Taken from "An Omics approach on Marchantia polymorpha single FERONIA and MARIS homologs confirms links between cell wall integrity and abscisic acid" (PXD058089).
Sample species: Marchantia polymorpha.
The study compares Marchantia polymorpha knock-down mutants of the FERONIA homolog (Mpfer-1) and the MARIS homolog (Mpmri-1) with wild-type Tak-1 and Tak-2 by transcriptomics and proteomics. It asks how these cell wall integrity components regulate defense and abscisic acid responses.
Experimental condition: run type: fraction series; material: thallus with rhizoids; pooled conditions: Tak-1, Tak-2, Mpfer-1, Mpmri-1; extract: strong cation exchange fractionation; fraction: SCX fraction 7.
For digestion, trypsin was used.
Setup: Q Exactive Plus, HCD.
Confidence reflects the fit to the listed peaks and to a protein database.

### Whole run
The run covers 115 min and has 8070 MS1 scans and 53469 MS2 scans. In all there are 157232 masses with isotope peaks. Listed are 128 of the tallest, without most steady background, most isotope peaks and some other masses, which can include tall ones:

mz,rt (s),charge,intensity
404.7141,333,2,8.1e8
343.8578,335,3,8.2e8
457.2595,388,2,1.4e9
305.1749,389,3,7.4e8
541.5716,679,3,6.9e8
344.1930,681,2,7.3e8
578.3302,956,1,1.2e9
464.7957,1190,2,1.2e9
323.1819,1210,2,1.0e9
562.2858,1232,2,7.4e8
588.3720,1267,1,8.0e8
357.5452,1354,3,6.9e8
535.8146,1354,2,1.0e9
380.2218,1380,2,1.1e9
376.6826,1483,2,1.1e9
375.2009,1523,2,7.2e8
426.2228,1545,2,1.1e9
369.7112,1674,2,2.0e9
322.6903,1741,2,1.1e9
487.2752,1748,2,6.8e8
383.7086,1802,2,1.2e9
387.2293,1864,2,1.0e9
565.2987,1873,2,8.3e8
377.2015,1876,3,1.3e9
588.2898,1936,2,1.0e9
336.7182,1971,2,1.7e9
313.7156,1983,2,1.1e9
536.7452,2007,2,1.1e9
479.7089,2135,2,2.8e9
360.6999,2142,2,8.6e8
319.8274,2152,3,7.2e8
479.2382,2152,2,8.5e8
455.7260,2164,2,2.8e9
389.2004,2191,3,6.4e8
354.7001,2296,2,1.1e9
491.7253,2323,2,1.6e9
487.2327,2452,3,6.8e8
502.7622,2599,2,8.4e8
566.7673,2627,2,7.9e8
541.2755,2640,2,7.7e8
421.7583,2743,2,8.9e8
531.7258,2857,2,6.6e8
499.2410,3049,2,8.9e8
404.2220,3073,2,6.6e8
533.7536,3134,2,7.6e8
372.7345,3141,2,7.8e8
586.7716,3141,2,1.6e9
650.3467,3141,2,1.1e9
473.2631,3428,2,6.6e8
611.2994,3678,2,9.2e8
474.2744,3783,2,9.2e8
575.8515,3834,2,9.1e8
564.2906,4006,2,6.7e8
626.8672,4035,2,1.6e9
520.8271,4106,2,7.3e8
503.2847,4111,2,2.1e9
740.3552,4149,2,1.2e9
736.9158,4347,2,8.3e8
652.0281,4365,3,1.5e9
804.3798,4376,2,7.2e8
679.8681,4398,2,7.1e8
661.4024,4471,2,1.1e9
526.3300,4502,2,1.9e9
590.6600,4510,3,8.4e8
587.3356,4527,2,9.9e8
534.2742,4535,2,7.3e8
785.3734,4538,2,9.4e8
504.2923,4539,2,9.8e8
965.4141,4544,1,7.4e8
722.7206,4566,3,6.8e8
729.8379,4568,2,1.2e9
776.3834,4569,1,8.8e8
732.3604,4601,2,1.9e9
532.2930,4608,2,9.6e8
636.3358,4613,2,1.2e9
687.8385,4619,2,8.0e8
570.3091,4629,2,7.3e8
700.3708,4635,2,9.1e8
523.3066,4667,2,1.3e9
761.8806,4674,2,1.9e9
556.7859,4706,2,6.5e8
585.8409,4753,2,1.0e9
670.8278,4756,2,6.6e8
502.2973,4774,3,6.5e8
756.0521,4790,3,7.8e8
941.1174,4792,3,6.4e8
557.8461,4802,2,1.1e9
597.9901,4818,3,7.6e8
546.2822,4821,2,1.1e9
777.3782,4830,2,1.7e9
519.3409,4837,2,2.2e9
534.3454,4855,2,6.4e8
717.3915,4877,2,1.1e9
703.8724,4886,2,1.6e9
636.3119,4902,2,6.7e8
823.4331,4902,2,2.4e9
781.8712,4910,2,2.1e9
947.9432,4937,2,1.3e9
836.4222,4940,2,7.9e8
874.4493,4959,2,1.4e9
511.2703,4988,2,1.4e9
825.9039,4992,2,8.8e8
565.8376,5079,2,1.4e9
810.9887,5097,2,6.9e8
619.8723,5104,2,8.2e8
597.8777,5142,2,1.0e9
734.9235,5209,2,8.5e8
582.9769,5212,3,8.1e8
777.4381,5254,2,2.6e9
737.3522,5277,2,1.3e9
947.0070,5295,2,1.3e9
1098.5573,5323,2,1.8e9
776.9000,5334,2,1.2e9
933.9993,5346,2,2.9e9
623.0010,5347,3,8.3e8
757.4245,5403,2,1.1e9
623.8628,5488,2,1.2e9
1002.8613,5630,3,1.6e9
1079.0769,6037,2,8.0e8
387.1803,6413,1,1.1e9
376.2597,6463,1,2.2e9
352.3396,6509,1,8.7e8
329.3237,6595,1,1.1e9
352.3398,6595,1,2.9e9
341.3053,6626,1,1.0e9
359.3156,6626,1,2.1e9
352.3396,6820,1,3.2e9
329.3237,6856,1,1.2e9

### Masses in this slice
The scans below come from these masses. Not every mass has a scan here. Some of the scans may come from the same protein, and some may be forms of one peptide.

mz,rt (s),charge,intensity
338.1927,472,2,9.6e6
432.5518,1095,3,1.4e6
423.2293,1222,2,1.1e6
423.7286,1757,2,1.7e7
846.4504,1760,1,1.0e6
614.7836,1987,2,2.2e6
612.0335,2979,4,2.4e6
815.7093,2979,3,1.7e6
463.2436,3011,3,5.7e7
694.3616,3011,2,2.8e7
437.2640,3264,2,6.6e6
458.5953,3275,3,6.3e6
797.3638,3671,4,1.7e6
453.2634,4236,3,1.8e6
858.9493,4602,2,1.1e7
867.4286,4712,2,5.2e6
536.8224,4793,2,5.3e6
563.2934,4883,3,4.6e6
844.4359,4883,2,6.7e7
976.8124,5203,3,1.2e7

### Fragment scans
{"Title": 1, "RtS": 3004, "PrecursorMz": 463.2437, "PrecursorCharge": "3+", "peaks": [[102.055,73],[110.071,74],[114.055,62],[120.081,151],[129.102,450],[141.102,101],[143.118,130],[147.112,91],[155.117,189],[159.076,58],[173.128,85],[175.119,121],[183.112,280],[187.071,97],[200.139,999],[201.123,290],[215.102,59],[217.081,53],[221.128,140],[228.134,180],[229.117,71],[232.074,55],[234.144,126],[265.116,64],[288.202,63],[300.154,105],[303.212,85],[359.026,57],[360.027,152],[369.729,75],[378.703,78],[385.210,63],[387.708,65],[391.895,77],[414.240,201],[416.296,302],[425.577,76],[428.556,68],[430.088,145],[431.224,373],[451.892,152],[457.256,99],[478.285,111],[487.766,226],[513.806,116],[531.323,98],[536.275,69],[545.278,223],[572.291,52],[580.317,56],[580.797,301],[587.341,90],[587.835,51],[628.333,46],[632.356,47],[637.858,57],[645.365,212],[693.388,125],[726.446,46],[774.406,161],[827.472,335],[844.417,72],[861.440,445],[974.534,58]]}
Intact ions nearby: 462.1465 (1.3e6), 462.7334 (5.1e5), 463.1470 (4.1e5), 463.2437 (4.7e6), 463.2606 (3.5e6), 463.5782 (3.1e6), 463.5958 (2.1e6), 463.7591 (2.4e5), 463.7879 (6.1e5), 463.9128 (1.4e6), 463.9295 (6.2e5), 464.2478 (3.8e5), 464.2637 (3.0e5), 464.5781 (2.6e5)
Annotation: 147.11 (y1 +K) | 303.21 (y2 +R) | 416.30 (y3 +I) | 531.32 (y4 +D) | 645.37 (y5 +N) | 774.41 (y6 +E) | 387.71 (y6^2+) | 861.44 (y7 +S) | 431.22 (y7^2+) | 487.77 (y8^2+ +L) | 545.28 (y9^2+ +D) | 580.80 (y10^2+ +A) | 228.13 (b2 +NL) | 129.10 (y1-H2O) | 378.70 (y6-H2O^2+) | 844.42 (y7-NH3) | 536.28 (y9-H2O^2+) | 200.14 (a2) | 159.08 (AD-CO internal) | 173.13 (LS-CO internal) | 183.11 (LS-H2O internal) | 187.07 (AD internal) | 201.12 (LS internal) | 217.08 (SE internal) | 229.12 (DL internal) | 300.15 (LAD internal) | 102.06 (E immonium)
First choice: NLADLSENDIRK
Match confidence: 99%
From: NADP-dependent oxidoreductase domain-containing protein (AXG93_2891s1570, A0A176WPC2)

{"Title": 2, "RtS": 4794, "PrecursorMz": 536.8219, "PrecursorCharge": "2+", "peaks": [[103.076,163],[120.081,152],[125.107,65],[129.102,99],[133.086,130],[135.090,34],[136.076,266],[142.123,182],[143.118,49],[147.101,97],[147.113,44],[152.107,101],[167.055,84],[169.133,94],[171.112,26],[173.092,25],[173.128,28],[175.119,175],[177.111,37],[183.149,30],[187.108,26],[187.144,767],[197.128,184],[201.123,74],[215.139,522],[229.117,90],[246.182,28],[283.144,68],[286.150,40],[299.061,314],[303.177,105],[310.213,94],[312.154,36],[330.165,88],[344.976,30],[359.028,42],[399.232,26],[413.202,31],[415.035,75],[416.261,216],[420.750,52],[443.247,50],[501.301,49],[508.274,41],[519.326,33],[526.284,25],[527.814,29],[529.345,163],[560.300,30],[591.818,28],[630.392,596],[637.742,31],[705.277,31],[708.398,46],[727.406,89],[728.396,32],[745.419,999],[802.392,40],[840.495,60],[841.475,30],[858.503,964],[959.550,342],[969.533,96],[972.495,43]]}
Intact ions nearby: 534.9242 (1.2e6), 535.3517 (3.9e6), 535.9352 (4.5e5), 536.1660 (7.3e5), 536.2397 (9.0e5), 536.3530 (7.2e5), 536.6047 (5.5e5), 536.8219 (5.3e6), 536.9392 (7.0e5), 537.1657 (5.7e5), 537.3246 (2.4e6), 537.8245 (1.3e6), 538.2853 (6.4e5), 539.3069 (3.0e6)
Annotation: 175.12 (y1 +R) | 303.18 (y2 +Q) | 416.26 (y3 +L) | 529.35 (y4 +L) | 630.39 (y5 +T) | 745.42 (y6 +D) | 858.50 (y7 +I) | 959.55 (y8 +T) | 215.14 (b2 +LT) | 443.25 (b4 +ID) | 286.15 (y2-NH3) | 399.23 (y3-NH3) | 727.41 (y6-H2O) | 728.40 (y6-NH3) | 840.50 (y7-H2O) | 841.48 (y7-NH3) | 420.75 (y7-H2O^2+) | 197.13 (b2-H2O) | 310.21 (b3-H2O) | 526.28 (b5-H2O) | 187.14 (a2) | 527.81 (precursor-H2O^2+) | 201.12 (ID-CO internal) | 229.12 (ID internal) | 312.15 (TID-H2O internal) | 330.17 (TID internal)
First choice: LTIDTLLQR
Match confidence: 99%
From: FAD-dependent oxidoreductase domain-containing protein 1 (Mp_4g23590, A0AAF6BD13)

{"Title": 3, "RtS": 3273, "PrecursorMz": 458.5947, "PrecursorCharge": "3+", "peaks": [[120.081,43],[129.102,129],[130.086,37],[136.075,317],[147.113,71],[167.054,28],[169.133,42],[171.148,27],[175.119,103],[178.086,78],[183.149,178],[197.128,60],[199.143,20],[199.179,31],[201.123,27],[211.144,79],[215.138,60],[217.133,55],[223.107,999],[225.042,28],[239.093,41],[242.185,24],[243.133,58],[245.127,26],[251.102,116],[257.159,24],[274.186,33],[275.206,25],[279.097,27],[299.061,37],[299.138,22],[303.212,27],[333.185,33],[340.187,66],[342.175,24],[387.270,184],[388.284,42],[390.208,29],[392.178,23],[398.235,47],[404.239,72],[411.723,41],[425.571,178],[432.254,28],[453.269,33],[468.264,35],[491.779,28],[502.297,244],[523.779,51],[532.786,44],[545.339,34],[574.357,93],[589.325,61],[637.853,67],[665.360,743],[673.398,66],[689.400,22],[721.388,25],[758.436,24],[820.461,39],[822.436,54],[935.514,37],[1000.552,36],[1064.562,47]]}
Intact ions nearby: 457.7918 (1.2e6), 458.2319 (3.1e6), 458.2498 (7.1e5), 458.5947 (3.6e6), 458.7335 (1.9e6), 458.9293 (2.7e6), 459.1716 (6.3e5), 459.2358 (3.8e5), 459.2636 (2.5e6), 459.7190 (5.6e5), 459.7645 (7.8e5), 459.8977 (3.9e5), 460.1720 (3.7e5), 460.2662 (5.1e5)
Annotation: 147.11 (y1 +K) | 275.21 (y2 +K) | 574.36 (y5 +GEL) | 721.39 (y6 +M(+15.99)) | 822.44 (y7 +T) | 411.72 (y7^2+) | 935.51 (y8 +I) | 468.26 (y8^2+) | 1064.56 (y9 +E) | 532.79 (y9^2+) | 589.33 (y10^2+ +I) | 637.85 (y11^2+ +P) | 425.57 (y11^3+) | 197.13 (b2 +VP) | 129.10 (y1-H2O) | 130.09 (y1-NH3) | 758.44 (y7-CH4SO) | 523.78 (y9-H2O^2+) | 169.13 (a2)
First choice: VPIEITM(+15.99)GELKK
Match confidence: 90%
From: NADP-dependent oxidoreductase domain-containing protein (AXG93_2891s1570, A0A176WPC2)

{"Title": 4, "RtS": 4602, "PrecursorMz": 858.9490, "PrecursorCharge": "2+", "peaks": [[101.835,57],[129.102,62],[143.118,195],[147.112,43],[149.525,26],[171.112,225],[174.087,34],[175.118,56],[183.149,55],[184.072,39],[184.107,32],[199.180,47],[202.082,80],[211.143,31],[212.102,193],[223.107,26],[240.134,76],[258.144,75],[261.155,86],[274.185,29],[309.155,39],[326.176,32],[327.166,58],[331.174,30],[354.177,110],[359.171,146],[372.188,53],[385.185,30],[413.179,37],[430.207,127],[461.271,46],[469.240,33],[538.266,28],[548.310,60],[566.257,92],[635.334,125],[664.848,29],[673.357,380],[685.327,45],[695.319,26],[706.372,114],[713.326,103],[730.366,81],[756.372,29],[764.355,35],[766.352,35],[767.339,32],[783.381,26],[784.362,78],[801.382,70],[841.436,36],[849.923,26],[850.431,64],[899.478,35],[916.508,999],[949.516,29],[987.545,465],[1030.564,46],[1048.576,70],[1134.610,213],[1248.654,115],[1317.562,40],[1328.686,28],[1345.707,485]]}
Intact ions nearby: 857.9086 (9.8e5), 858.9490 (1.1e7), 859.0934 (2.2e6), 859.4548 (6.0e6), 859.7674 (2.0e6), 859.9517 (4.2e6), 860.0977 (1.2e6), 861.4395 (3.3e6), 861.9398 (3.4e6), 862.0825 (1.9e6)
Annotation: 147.11 (y1 +K) | 261.16 (y2 +N) | 461.27 (y4 +SL) | 635.33 (y6 +SS) | 706.37 (y7 +A) | 916.51 (y9 +PL) | 987.55 (y10 +A) | 1134.61 (y11 +F) | 1248.65 (y12 +N) | 1345.71 (y13 +P) | 673.36 (y13^2+) | 171.11 (b2 +GL) | 258.14 (b3 +S) | 372.19 (b4 +N) | 469.24 (b5 +P) | 801.38 (b8 +NFA) | 129.10 (y1-H2O) | 899.48 (y9-NH3) | 1328.69 (y13-NH3) | 664.85 (y13-NH3^2+) | 240.13 (b3-H2O) | 354.18 (b4-H2O) | 566.26 (b6-NH3) | 713.33 (b7-NH3) | 783.38 (b8-H2O) | 784.36 (b8-NH3) | 143.12 (a2) | 850.43 (precursor-NH3^2+) | 174.09 (SN-CO internal) | 183.15 (PL-CO internal) | 184.07 (SN-H2O internal) | 184.11 (NP-CO internal) | 202.08 (SN internal) | 211.14 (PL internal) | 212.10 (NP internal) | 359.17 (PNF internal) | 413.18 (SNPN internal) | 430.21 (PNFA internal)
First choice: GLSNPNFAPLASSSLNK
Match confidence: 99%
From: Uncharacterized protein (AXG93_2727s1260, A0A176VBY7)

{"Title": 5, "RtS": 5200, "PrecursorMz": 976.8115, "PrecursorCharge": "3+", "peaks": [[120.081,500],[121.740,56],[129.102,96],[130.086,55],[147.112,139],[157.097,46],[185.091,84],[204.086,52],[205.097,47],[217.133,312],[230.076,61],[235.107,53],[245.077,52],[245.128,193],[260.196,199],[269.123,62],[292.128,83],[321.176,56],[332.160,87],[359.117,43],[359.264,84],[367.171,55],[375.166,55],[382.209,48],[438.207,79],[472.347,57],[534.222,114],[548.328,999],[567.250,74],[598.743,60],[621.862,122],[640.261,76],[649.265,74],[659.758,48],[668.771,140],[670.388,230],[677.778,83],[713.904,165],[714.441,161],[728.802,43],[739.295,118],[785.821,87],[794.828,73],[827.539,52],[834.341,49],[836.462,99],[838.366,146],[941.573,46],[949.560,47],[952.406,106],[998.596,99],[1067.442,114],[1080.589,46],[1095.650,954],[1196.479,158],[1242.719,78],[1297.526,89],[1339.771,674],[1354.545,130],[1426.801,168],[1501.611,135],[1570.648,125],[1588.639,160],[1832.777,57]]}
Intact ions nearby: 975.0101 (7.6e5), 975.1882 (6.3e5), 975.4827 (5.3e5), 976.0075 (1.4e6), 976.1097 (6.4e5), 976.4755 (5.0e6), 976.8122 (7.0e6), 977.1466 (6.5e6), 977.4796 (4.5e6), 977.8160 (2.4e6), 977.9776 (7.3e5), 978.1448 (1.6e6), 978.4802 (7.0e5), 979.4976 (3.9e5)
Annotation: 147.11 (y1 +K) | 260.20 (y2 +L) | 359.26 (y3 +V) | 472.35 (y4 +L) | 827.54 (y7 +INQ) | 941.57 (y8 +N) | 998.60 (y9 +G) | 1095.65 (y10 +P) | 548.33 (y10^2+) | 1242.72 (y11 +F) | 621.86 (y11^2+) | 1339.77 (y12 +P) | 670.39 (y12^2+) | 1426.80 (y13 +S) | 713.90 (y13^2+) | 367.17 (b4) | 438.21 (b5 +A) | 567.25 (b6 +E) | 739.30 (b8 +GD) | 838.37 (b9 +V) | 952.41 (b10 +N) | 1067.44 (b11 +D) | 534.22 (b11^2+) | 1196.48 (b12 +E) | 598.74 (b12^2+) | 1297.53 (b13 +T) | 649.27 (b13^2+) | 1354.55 (b14 +G) | 677.78 (b14^2+) | 1501.61 (b15 +F) | 1588.64 (b16 +S) | 794.83 (b16^2+) | 1832.78 (b18 +PF) | 129.10 (y1-H2O) | 130.09 (y1-NH3) | 640.26 (b13-H2O^2+) | 668.77 (b14-H2O^2+) | 1570.65 (b16-H2O) | 785.82 (b16-H2O^2+) | 834.34 (b17-H2O^2+) | 157.10 (SP-CO internal) | 185.09 (SP internal) | 205.10 (GF internal) | 217.13 (PF-CO internal) | 230.08 (ND internal) | 235.11 (FS internal) | 245.08 (DE internal) | 245.13 (PF internal) | 269.12 (PGN internal) | 292.13 (GFS internal) | 332.16 (FSP internal) | 359.12 (NDE internal) | 382.21 (PGNI internal) | 120.08 (F immonium)
First choice: ATGHAEGDVNDETGFSPFPGNINQLVLK picked at isotope +1
Match confidence: 99%
From: UTP-monosaccharide-1-phosphate uridylyltransferase (AXG93_1913s1990, A0A176WJ05)

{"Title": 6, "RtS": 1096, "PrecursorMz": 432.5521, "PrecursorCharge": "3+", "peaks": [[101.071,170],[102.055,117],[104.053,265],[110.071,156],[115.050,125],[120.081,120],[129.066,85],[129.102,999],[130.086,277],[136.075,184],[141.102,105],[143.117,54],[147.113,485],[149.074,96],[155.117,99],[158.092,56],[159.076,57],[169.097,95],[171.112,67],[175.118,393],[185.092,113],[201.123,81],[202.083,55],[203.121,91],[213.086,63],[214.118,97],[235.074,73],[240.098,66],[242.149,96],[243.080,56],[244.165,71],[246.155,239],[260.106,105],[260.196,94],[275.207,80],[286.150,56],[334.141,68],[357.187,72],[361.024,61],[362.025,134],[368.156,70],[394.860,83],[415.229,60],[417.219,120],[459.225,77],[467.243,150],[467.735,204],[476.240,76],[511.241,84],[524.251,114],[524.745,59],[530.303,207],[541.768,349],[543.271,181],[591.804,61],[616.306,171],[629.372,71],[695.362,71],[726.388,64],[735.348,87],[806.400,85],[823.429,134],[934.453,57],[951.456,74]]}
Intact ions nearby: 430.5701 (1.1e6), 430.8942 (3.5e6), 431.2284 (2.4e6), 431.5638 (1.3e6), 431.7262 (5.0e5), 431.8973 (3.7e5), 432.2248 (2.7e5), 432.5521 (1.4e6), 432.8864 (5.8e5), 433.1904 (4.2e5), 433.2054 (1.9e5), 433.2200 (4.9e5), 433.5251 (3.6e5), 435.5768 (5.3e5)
Annotation: 147.11 (y1 +K) | 275.21 (y2 +K) | 823.43 (y6) | 541.77 (y8^2+ +MQ) | 115.05 (b2 +GG) | 214.12 (b3 +V) | 129.10 (y1-H2O) | 130.09 (y1-NH3) | 806.40 (y6-NH3) | 934.45 (y7-NH3) | 467.24 (y7-H2O^2+) | 467.74 (y7-NH3^2+) | 101.07 (Q immonium) | 102.06 (E immonium) | 104.05 (M immonium) | 136.08 (Y immonium)
First choice: GGVMQQQEYKK
Match confidence: 99%
From: Uncharacterized protein (AXG93_2727s1260, A0A176VBY7)

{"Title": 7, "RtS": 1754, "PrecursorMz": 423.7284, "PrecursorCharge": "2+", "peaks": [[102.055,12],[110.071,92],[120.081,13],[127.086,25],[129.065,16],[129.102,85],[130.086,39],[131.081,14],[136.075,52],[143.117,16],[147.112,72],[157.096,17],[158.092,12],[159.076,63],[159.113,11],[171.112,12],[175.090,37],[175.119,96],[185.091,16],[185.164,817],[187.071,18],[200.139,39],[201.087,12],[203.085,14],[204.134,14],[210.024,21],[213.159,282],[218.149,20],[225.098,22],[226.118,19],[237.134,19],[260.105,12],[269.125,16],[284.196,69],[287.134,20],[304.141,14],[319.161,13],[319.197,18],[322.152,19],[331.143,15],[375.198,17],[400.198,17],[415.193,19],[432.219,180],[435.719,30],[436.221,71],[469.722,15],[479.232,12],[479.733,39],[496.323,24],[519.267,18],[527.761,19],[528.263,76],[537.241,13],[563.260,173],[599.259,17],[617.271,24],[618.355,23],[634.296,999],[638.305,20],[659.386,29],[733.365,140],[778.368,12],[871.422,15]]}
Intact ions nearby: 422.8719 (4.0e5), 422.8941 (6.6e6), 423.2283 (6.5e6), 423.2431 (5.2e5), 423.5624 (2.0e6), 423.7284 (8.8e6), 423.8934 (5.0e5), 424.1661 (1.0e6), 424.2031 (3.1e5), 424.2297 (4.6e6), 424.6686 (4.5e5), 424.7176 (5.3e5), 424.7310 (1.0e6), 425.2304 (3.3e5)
Annotation: 175.12 (y1 +R) | 375.20 (y3 +AE) | 432.22 (y4 +G) | 563.26 (y5 +M) | 634.30 (y6 +A) | 733.37 (y7 +V) | 213.16 (b2 +LV) | 284.20 (b3 +A) | 158.09 (y1-NH3) | 287.13 (y2-NH3) | 415.19 (y4-NH3) | 617.27 (y6-NH3) | 185.16 (a2) | 129.07 (GA internal) | 143.12 (VA-CO internal) | 171.11 (VA internal) | 175.09 (AM-CO internal) | 201.09 (AE internal) | 203.09 (AM internal) | 260.11 (AMG internal) | 331.14 (AMGA internal) | 102.06 (E immonium)
First choice: LVAMGAER
Match confidence: 99%
From: NADP-dependent oxidoreductase domain-containing protein (AXG93_2891s1570, A0A176WPC2)

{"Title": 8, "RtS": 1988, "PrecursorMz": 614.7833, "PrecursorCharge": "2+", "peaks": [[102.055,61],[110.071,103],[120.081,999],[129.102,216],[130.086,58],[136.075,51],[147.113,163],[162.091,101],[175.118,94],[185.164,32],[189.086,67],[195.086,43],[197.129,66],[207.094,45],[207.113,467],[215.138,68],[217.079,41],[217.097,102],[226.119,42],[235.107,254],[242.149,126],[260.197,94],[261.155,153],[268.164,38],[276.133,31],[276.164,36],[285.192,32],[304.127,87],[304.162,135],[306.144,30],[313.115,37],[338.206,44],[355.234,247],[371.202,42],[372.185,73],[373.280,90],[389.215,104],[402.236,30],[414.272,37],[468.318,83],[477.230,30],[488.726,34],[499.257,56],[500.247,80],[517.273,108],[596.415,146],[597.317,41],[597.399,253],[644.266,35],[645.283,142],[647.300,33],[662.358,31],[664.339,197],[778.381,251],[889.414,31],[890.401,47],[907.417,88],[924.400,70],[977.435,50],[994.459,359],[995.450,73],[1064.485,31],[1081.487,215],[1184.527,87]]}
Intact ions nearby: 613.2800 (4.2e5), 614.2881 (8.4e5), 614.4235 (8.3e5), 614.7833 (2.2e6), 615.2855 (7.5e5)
Annotation: 147.11 (y1 +K) | 261.16 (y2 +N) | 389.22 (y3 +Q) | 517.27 (y4 +Q) | 664.34 (y5 +F) | 778.38 (y6 +N) | 907.42 (y7 +E) | 994.46 (y8 +S) | 1081.49 (y9 +S) | 235.11 (b2 +FS) | 129.10 (y1-H2O) | 130.09 (y1-NH3) | 371.20 (y3-H2O) | 372.19 (y3-NH3) | 500.25 (y4-NH3) | 889.41 (y7-H2O) | 890.40 (y7-NH3) | 977.44 (y8-NH3) | 488.73 (y8-H2O^2+) | 217.10 (b2-H2O) | 304.13 (b3-H2O) | 207.11 (a2) | 189.09 (SE-CO internal) | 217.08 (SE internal) | 276.13 (FQ internal) | 102.06 (E immonium) | 120.08 (F immonium)
First choice: FSSENFQQNK
Match confidence: 99%
From: NADP-dependent oxidoreductase domain-containing protein (AXG93_2891s1570, A0A176WPC2)

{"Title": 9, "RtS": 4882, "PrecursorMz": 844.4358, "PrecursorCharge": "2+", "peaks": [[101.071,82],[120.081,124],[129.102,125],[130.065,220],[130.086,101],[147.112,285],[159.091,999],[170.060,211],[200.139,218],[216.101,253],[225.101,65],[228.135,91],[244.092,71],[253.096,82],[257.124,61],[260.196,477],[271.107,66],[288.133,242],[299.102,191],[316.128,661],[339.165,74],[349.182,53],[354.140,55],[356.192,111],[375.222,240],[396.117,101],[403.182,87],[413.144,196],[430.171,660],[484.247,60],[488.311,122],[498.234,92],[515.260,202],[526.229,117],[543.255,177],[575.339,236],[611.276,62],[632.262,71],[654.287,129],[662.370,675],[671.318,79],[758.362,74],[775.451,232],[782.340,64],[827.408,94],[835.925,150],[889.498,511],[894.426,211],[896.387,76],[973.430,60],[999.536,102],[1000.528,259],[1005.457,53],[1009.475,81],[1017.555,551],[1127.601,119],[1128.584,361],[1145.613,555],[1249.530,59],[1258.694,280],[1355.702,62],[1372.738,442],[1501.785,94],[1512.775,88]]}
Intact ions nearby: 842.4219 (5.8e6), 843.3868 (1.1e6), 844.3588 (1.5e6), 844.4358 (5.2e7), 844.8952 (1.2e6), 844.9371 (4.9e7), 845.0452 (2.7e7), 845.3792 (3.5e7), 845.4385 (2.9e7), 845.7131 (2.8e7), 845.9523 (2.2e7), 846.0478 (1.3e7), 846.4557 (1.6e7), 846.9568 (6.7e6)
Annotation: 147.11 (y1 +K) | 260.20 (y2 +I) | 375.22 (y3 +D) | 488.31 (y4 +L) | 575.34 (y5 +S) | 662.37 (y6 +S) | 775.45 (y7 +I) | 889.50 (y8 +N) | 1017.56 (y9 +Q) | 1145.61 (y10 +Q) | 1258.69 (y11 +L) | 1372.74 (y12 +N) | 1501.79 (y13 +E) | 316.13 (b2 +WE) | 430.17 (b3 +N) | 543.26 (b4 +L) | 671.32 (b5 +Q) | 129.10 (y1-H2O) | 130.09 (y1-NH3) | 999.54 (y9-H2O) | 1000.53 (y9-NH3) | 1127.60 (y10-H2O) | 1128.58 (y10-NH3) | 1355.70 (y12-NH3) | 413.14 (b3-NH3) | 526.23 (b4-NH3) | 654.29 (b5-NH3) | 782.34 (b6-NH3) | 896.39 (b7-NH3) | 1009.48 (b8-NH3) | 288.13 (a2) | 515.26 (a4) | 835.93 (precursor-NH3^2+) | 200.14 (NL-CO internal) | 228.14 (NL internal) | 244.09 (EN internal) | 257.12 (QQ internal) | 356.19 (NLQ internal) | 403.18 (SSLD internal) | 484.25 (NLQQ internal) | 101.07 (Q immonium) | 159.09 (W immonium)
First choice: WENLQQNISSLDIK
Match confidence: 99%
From: NADP-dependent oxidoreductase domain-containing protein (AXG93_2891s1570, A0A176WPC2)

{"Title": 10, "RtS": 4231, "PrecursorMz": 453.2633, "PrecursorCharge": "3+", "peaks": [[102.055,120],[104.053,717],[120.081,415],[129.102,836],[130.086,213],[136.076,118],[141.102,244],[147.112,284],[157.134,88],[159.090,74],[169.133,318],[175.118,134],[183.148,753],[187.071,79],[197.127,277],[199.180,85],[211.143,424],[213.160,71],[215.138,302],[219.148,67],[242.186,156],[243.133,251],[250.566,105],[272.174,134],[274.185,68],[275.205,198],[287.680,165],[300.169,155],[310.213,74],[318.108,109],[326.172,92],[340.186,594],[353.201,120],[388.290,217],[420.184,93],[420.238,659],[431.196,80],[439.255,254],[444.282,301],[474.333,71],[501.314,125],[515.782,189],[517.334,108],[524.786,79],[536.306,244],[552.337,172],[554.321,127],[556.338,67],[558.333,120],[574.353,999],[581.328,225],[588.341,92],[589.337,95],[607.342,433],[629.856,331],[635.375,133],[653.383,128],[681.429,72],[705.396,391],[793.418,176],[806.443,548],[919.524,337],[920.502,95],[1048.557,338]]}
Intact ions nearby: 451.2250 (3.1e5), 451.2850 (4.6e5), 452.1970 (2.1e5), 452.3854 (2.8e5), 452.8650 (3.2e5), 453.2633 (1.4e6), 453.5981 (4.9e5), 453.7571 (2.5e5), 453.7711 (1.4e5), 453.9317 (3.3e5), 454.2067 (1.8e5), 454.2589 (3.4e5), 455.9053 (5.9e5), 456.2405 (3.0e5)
Relative to scan 3, the neutral mass is about 15.99 Da lighter. Recurring here: that scan's b2, y1, y2 and y5. Moved by the same mass, divided by the ion's charge: that scan's y6 to 705.40, y7 to 806.44, y8 to 919.52, y9 to 1048.56, y9^2+ to 524.79.
Annotation: 147.11 (y1 +K) | 275.21 (y2 +K) | 388.29 (y3 +L) | 517.33 (y4 +E) | 574.35 (y5 +G) | 287.68 (y5^2+) | 705.40 (y6 +M) | 353.20 (y6^2+) | 806.44 (y7 +T) | 919.52 (y8 +I) | 1048.56 (y9 +E) | 524.79 (y9^2+) | 581.33 (y10^2+ +I) | 629.86 (y11^2+ +P) | 420.24 (y11^3+) | 197.13 (b2 +VP) | 310.21 (b3 +I) | 439.26 (b4 +E) | 552.34 (b5 +I) | 653.38 (b6 +T) | 129.10 (y1-H2O) | 130.09 (y1-NH3) | 556.34 (y5-H2O) | 515.78 (y9-H2O^2+) | 635.38 (b6-H2O) | 169.13 (a2) | 183.15 (PI-CO internal) | 187.07 (GE internal) | 211.14 (PI internal) | 215.14 (IT internal) | 242.19 (LK internal) | 243.13 (IE internal) | 318.11 (MGE internal) | 340.19 (PIE internal) | 431.20 (MGEL internal) | 102.06 (E immonium) | 104.05 (M immonium)
First choice: VPIEITMGELKK
Match confidence: 99%
From: NADP-dependent oxidoreductase domain-containing protein (AXG93_2891s1570, A0A176WPC2)

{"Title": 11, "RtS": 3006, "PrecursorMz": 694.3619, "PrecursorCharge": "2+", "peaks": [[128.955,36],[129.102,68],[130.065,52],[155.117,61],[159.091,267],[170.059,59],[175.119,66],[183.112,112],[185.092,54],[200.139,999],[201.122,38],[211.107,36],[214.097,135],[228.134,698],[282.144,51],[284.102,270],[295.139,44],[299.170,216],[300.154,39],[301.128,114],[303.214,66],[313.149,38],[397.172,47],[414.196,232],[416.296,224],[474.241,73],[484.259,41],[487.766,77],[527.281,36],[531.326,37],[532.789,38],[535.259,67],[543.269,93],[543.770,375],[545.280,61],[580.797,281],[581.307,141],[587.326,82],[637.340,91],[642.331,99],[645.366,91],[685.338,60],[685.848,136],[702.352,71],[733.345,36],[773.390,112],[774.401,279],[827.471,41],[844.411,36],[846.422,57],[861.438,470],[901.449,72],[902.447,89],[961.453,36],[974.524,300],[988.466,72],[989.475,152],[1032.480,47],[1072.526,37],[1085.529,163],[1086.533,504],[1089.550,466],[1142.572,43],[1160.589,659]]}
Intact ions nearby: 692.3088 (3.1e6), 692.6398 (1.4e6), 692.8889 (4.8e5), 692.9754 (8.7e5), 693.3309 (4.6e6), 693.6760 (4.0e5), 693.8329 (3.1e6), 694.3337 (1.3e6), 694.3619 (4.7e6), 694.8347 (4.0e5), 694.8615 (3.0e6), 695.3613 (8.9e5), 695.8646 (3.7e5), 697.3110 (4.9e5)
Same neutral mass as scan 1, at another charge and at about the same time. Shared peaks include scan 1's y3, y4, y5, y6, y7, y8^2+, y9^2+ and y10^2+.
Annotation: 303.21 (y2 +RK) | 416.30 (y3 +I) | 531.33 (y4 +D) | 645.37 (y5 +N) | 774.40 (y6 +E) | 861.44 (y7 +S) | 974.52 (y8 +L) | 487.77 (y8^2+) | 1089.55 (y9 +D) | 545.28 (y9^2+) | 1160.59 (y10 +A) | 580.80 (y10^2+) | 637.34 (y11^2+ +L) | 228.13 (b2 +NL) | 299.17 (b3 +A) | 414.20 (b4 +D) | 527.28 (b5 +L) | 129.10 (y1-H2O) | 844.41 (y7-NH3) | 1072.53 (y9-NH3) | 1142.57 (y10-H2O) | 211.11 (b2-NH3) | 282.14 (b3-NH3) | 397.17 (b4-NH3) | 200.14 (a2) | 685.85 (precursor-NH3^2+) | 183.11 (LS-H2O internal) | 201.12 (LS internal) | 300.15 (LAD internal)
First choice: NLADLSENDIRK
Match confidence: 99%
From: NADP-dependent oxidoreductase domain-containing protein (AXG93_2891s1570, A0A176WPC2)
Probably co-isolated: WNPSQADINANR (2+, m/z 693.33): 175.12 (y1) | 301.13 (b2) | 474.24 (y4) | 587.33 (y5) | 702.35 (y6) | 773.39 (y7) | 901.45 (y8) | 1085.53 (y10)

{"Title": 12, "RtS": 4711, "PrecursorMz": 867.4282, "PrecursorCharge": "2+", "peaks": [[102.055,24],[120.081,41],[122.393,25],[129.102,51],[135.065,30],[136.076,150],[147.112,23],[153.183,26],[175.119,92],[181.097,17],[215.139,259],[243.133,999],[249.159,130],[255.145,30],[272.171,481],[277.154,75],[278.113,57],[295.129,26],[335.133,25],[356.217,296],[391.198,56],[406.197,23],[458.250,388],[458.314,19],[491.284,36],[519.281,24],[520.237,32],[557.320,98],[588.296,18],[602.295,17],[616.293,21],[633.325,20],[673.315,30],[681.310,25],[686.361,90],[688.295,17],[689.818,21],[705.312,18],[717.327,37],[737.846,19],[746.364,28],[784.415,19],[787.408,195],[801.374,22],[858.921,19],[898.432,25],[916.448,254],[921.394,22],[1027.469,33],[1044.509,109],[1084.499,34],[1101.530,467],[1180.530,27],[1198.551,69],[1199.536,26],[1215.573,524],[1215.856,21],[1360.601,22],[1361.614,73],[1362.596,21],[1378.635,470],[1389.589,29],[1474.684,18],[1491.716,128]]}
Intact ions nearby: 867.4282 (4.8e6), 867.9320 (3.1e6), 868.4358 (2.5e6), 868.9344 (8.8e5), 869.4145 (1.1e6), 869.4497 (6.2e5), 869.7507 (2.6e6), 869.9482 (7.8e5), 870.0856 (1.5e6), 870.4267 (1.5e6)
Annotation: 175.12 (y1 +R) | 272.17 (y2 +P) | 458.25 (y3 +W) | 557.32 (y4 +V) | 686.36 (y5 +E) | 787.41 (y6 +T) | 916.45 (y7 +E) | 1044.51 (y8 +Q) | 1101.53 (y9 +G) | 1215.57 (y10 +N) | 1378.64 (y11 +Y) | 689.82 (y11^2+) | 1491.72 (y12 +I) | 746.36 (y12^2+) | 243.13 (b2 +IE) | 356.22 (b3 +I) | 519.28 (b4 +Y) | 633.33 (b5 +N) | 255.15 (y2-NH3) | 898.43 (y7-H2O) | 1084.50 (y9-NH3) | 1198.55 (y10-NH3) | 1361.61 (y11-NH3) | 681.31 (y11-NH3^2+) | 1474.68 (y12-NH3) | 737.85 (y12-NH3^2+) | 616.29 (b5-NH3) | 673.32 (b6-NH3) | 801.37 (b7-NH3) | 215.14 (a2) | 491.28 (a4) | 858.92 (precursor-NH3^2+) | 249.16 (IY-CO internal) | 277.15 (IY internal) | 278.11 (YN internal) | 335.13 (YNG internal) | 391.20 (IYN internal) | 406.20 (EIY internal) | 520.24 (EIYN internal) | 102.06 (E immonium) | 136.08 (Y immonium)
First choice: IEIYNGQETEVWPR
Match confidence: 99%
From: UTP-monosaccharide-1-phosphate uridylyltransferase (AXG93_1913s1990, A0A176WJ05)

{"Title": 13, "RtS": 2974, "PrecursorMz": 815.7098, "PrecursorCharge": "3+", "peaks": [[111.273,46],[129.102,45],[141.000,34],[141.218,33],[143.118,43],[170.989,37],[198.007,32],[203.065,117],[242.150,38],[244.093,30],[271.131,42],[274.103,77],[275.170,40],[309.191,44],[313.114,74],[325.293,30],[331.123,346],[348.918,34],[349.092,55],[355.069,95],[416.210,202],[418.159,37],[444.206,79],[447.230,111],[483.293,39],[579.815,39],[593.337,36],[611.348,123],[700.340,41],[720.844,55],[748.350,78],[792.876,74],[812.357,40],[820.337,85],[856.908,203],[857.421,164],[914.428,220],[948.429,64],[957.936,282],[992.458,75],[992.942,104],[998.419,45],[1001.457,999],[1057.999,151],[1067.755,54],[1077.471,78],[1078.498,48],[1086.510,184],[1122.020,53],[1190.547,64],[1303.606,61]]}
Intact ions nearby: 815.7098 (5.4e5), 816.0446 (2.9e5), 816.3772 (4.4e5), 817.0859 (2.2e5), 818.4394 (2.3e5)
Annotation: 447.23 (y5) | 820.34 (y8 +EED) | 948.43 (y9 +K) | 1077.47 (y10 +E) | 1190.55 (y11 +I) | 720.84 (y13^2+ +HL) | 792.88 (y15^2+ +SG) | 856.91 (y17^2+ +GA) | 914.43 (y18^2+ +D) | 957.94 (y19^2+ +S) | 1001.46 (y20^2+ +S) | 1058.00 (y21^2+ +I) | 1086.51 (y22^2+ +G) | 1122.02 (y23^2+ +A) | 748.35 (y23^3+) | 203.07 (b2 +SD) | 274.10 (b3 +A) | 331.12 (b4 +G) | 444.21 (b5 +I) | 992.46 (y20-H2O^2+) | 992.94 (y20-NH3^2+) | 313.11 (b4-H2O) | 416.21 (a5) | 242.15 (AGI internal) | 244.09 (DAG internal)
First choice: SDAGISSDGASGHLIEKEEDSAGGR
Match confidence: 99%
From: PROP1-like PPR domain-containing protein (Mp_3g17160, A0AAF6B1Q3)

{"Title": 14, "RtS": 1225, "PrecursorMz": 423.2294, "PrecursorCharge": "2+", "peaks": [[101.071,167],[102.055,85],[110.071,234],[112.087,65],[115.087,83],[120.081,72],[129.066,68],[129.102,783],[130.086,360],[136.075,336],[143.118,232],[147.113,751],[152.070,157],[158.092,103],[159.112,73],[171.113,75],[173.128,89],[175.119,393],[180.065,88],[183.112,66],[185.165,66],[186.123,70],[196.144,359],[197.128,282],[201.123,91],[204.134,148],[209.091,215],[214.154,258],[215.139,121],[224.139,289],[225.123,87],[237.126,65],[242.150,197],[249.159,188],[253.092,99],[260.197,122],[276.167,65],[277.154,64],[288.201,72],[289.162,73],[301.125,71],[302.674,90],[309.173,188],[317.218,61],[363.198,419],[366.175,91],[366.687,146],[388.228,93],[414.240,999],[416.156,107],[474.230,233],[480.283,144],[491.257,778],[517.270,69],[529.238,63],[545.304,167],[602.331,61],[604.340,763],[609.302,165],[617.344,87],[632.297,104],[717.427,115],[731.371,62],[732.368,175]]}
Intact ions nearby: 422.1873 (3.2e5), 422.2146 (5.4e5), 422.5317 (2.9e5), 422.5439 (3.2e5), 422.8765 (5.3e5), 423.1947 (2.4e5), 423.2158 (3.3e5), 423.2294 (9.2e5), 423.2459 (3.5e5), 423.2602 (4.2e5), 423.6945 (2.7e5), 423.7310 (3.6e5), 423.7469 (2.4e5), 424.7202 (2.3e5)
Annotation: 147.11 (y1 +K) | 204.13 (y2 +G) | 317.22 (y3 +L) | 480.28 (y4 +Y) | 617.34 (y5 +H) | 309.17 (y5^2+) | 732.37 (y6 +D) | 366.69 (y6^2+) | 366.18 (b3 +IDH) | 529.24 (b4 +Y) | 129.10 (y1-H2O) | 130.09 (y1-NH3) | 186.12 (y2-H2O) | 201.12 (a2) | 416.16 (DHY internal) | 110.07 (H immonium) | 136.08 (Y immonium)
First choice: IDHYLGK
Match confidence: 90%
Probably co-isolated: QLIQSTR (2+, m/z 423.25): 175.12 (y1) | 242.15 (b2) | 276.17 (y2) | 363.20 (y3) | 491.26 (y4) | 604.34 (y5) | 717.43 (y6)

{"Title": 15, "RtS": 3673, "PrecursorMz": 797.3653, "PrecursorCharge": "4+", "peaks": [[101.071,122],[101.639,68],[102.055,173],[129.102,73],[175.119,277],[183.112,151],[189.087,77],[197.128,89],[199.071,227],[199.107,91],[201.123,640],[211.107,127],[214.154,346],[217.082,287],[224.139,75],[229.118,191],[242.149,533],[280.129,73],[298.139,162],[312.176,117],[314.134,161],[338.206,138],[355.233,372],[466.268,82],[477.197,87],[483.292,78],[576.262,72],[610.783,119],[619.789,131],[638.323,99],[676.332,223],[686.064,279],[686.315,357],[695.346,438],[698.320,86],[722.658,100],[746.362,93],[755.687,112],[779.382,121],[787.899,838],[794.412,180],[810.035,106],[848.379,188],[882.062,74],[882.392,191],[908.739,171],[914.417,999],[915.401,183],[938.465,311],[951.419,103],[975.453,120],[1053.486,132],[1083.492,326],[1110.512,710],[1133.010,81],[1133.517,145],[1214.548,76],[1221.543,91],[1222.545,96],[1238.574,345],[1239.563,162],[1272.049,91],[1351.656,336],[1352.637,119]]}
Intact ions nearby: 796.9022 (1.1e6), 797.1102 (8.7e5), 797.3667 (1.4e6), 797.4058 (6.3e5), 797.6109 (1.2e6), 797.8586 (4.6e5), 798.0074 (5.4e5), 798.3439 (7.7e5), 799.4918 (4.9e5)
Annotation: 175.12 (y1 +R) | 312.18 (y2 +H) | 698.32 (y5 +EQE) | 975.45 (y16^2+) | 1083.49 (y18^2+ +SE) | 722.66 (y18^3+) | 1133.01 (y19^2+ +V) | 755.69 (y19^3+) | 1214.55 (y20^2+ +Y) | 810.04 (y20^3+) | 1272.05 (y21^2+ +D) | 848.38 (y21^3+) | 882.06 (y22^3+ +T) | 914.42 (y23^3+ +P) | 229.12 (b2 +EV) | 211.11 (b2-H2O) | 298.14 (b3-H2O) | 102.06 (a1) | 201.12 (a2) | 314.13 (SEP internal) | 477.20 (PTDY internal) | 576.26 (PTDYV internal) | 101.07 (Q immonium) | 882.39 (y22^3+ isotope) | 1133.52 (y19^2+ isotope)
First choice: EVSEPTDYVSESHNSNVENELKEQEHR picked at isotope +1
Match confidence: 90%
From: PROP1-like PPR domain-containing protein (Mp_3g17160, A0AAF6B1Q3)

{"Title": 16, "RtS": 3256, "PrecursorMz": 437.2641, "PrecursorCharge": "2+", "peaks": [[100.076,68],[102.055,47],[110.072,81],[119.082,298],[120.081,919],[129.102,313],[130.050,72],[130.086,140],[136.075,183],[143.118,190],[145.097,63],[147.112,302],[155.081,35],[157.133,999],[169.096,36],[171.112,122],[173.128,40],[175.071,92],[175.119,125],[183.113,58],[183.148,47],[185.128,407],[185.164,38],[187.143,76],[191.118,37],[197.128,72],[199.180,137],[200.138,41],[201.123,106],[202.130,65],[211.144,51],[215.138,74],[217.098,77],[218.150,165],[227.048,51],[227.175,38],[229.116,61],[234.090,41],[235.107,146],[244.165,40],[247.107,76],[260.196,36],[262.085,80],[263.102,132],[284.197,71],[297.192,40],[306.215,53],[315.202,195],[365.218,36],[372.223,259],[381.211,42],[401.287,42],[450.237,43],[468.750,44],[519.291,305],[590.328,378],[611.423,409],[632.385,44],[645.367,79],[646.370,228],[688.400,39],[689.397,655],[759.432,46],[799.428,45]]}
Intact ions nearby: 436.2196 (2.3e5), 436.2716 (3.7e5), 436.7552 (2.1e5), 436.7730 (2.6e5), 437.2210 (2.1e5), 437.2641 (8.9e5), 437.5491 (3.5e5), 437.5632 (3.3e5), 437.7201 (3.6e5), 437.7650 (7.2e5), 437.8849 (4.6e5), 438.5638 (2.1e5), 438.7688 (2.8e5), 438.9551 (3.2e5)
Annotation: 147.11 (y1 +K) | 218.15 (y2 +A) | 315.20 (y3 +P) | 372.22 (y4 +G) | 519.29 (y5 +F) | 590.33 (y6 +A) | 689.40 (y7 +V) | 185.13 (b2 +AI) | 284.20 (b3 +V) | 129.10 (y1-H2O) | 130.09 (y1-NH3) | 200.14 (y2-H2O) | 201.12 (y2-NH3) | 297.19 (y3-H2O) | 157.13 (a2) | 143.12 (VA-CO internal) | 155.08 (GP internal) | 169.10 (PA internal) | 171.11 (VA internal) | 120.08 (F immonium)
First choice: AIVAFGPAK
Match confidence: 99%
From: Uncharacterized protein (AXG93_2727s1260, A0A176VBY7)

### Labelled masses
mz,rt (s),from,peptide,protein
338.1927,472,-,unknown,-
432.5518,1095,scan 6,GGVMQQQEYKK,Uncharacterized protein (A0A176VBY7)
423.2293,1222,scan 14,IDHYLGK,-
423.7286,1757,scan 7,LVAMGAER,NADP-dependent oxidoreductase domain-containing protein (A0A176WPC2)
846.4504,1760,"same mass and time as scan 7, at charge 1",LVAMGAER,NADP-dependent oxidoreductase domain-containing protein (A0A176WPC2)
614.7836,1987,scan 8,FSSENFQQNK,NADP-dependent oxidoreductase domain-containing protein (A0A176WPC2)
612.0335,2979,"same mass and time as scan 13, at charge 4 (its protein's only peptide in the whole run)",SDAGISSDGASGHLIEKEEDSAGGR,PROP1-like PPR domain-containing protein (A0AAF6B1Q3) (rests on one peptide)
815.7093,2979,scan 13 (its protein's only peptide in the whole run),SDAGISSDGASGHLIEKEEDSAGGR,PROP1-like PPR domain-containing protein (A0AAF6B1Q3) (rests on one peptide)
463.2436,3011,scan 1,NLADLSENDIRK,NADP-dependent oxidoreductase domain-containing protein (A0A176WPC2)
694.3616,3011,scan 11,NLADLSENDIRK,NADP-dependent oxidoreductase domain-containing protein (A0A176WPC2)
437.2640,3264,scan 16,AIVAFGPAK,Uncharacterized protein (A0A176VBY7)
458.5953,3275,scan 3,VPIEITM(+15.99)GELKK,NADP-dependent oxidoreductase domain-containing protein (A0A176WPC2)
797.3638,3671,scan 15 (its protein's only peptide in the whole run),EVSEPTDYVSESHNSNVENELKEQEHR picked at isotope +1,PROP1-like PPR domain-containing protein (A0AAF6B1Q3) (rests on one peptide)
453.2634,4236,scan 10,VPIEITMGELKK,NADP-dependent oxidoreductase domain-containing protein (A0A176WPC2)
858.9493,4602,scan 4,GLSNPNFAPLASSSLNK,Uncharacterized protein (A0A176VBY7)
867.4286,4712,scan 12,IEIYNGQETEVWPR,UTP-monosaccharide-1-phosphate uridylyltransferase (A0A176WJ05)
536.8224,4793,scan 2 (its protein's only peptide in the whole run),LTIDTLLQR,FAD-dependent oxidoreductase domain-containing protein 1 (A0AAF6BD13) (rests on one peptide)
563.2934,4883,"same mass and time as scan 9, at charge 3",WENLQQNISSLDIK,NADP-dependent oxidoreductase domain-containing protein (A0A176WPC2)
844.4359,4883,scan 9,WENLQQNISSLDIK,NADP-dependent oxidoreductase domain-containing protein (A0A176WPC2)
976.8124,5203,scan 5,ATGHAEGDVNDETGFSPFPGNINQLVLK picked at isotope +1,UTP-monosaccharide-1-phosphate uridylyltransferase (A0A176WJ05)

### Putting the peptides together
- Scans 1, 3, 7, 8, 9, 10 and 11: 5 peptides of NADP-dependent oxidoreductase domain-containing protein (AXG93_2891s1570, A0A176WPC2). These scans cover residues 131-142, 215-226, 231-240, 246-253 and 279-292 of its 338 residues.
- Scans 4, 6 and 16: 3 peptides of Uncharacterized protein (AXG93_2727s1260, A0A176VBY7). These scans cover residues 39-55, 432-440 and 462-472 of its 499 residues.
- Scans 5 and 12: 2 peptides of UTP-monosaccharide-1-phosphate uridylyltransferase (AXG93_1913s1990, A0A176WJ05). These scans cover residues 347-374 and 488-501 of its 617 residues.
- Scans 13 and 15: 2 peptides of PROP1-like PPR domain-containing protein (Mp_3g17160, A0AAF6B1Q3). These scans cover residues 147-173 and 280-304 of its 1132 residues.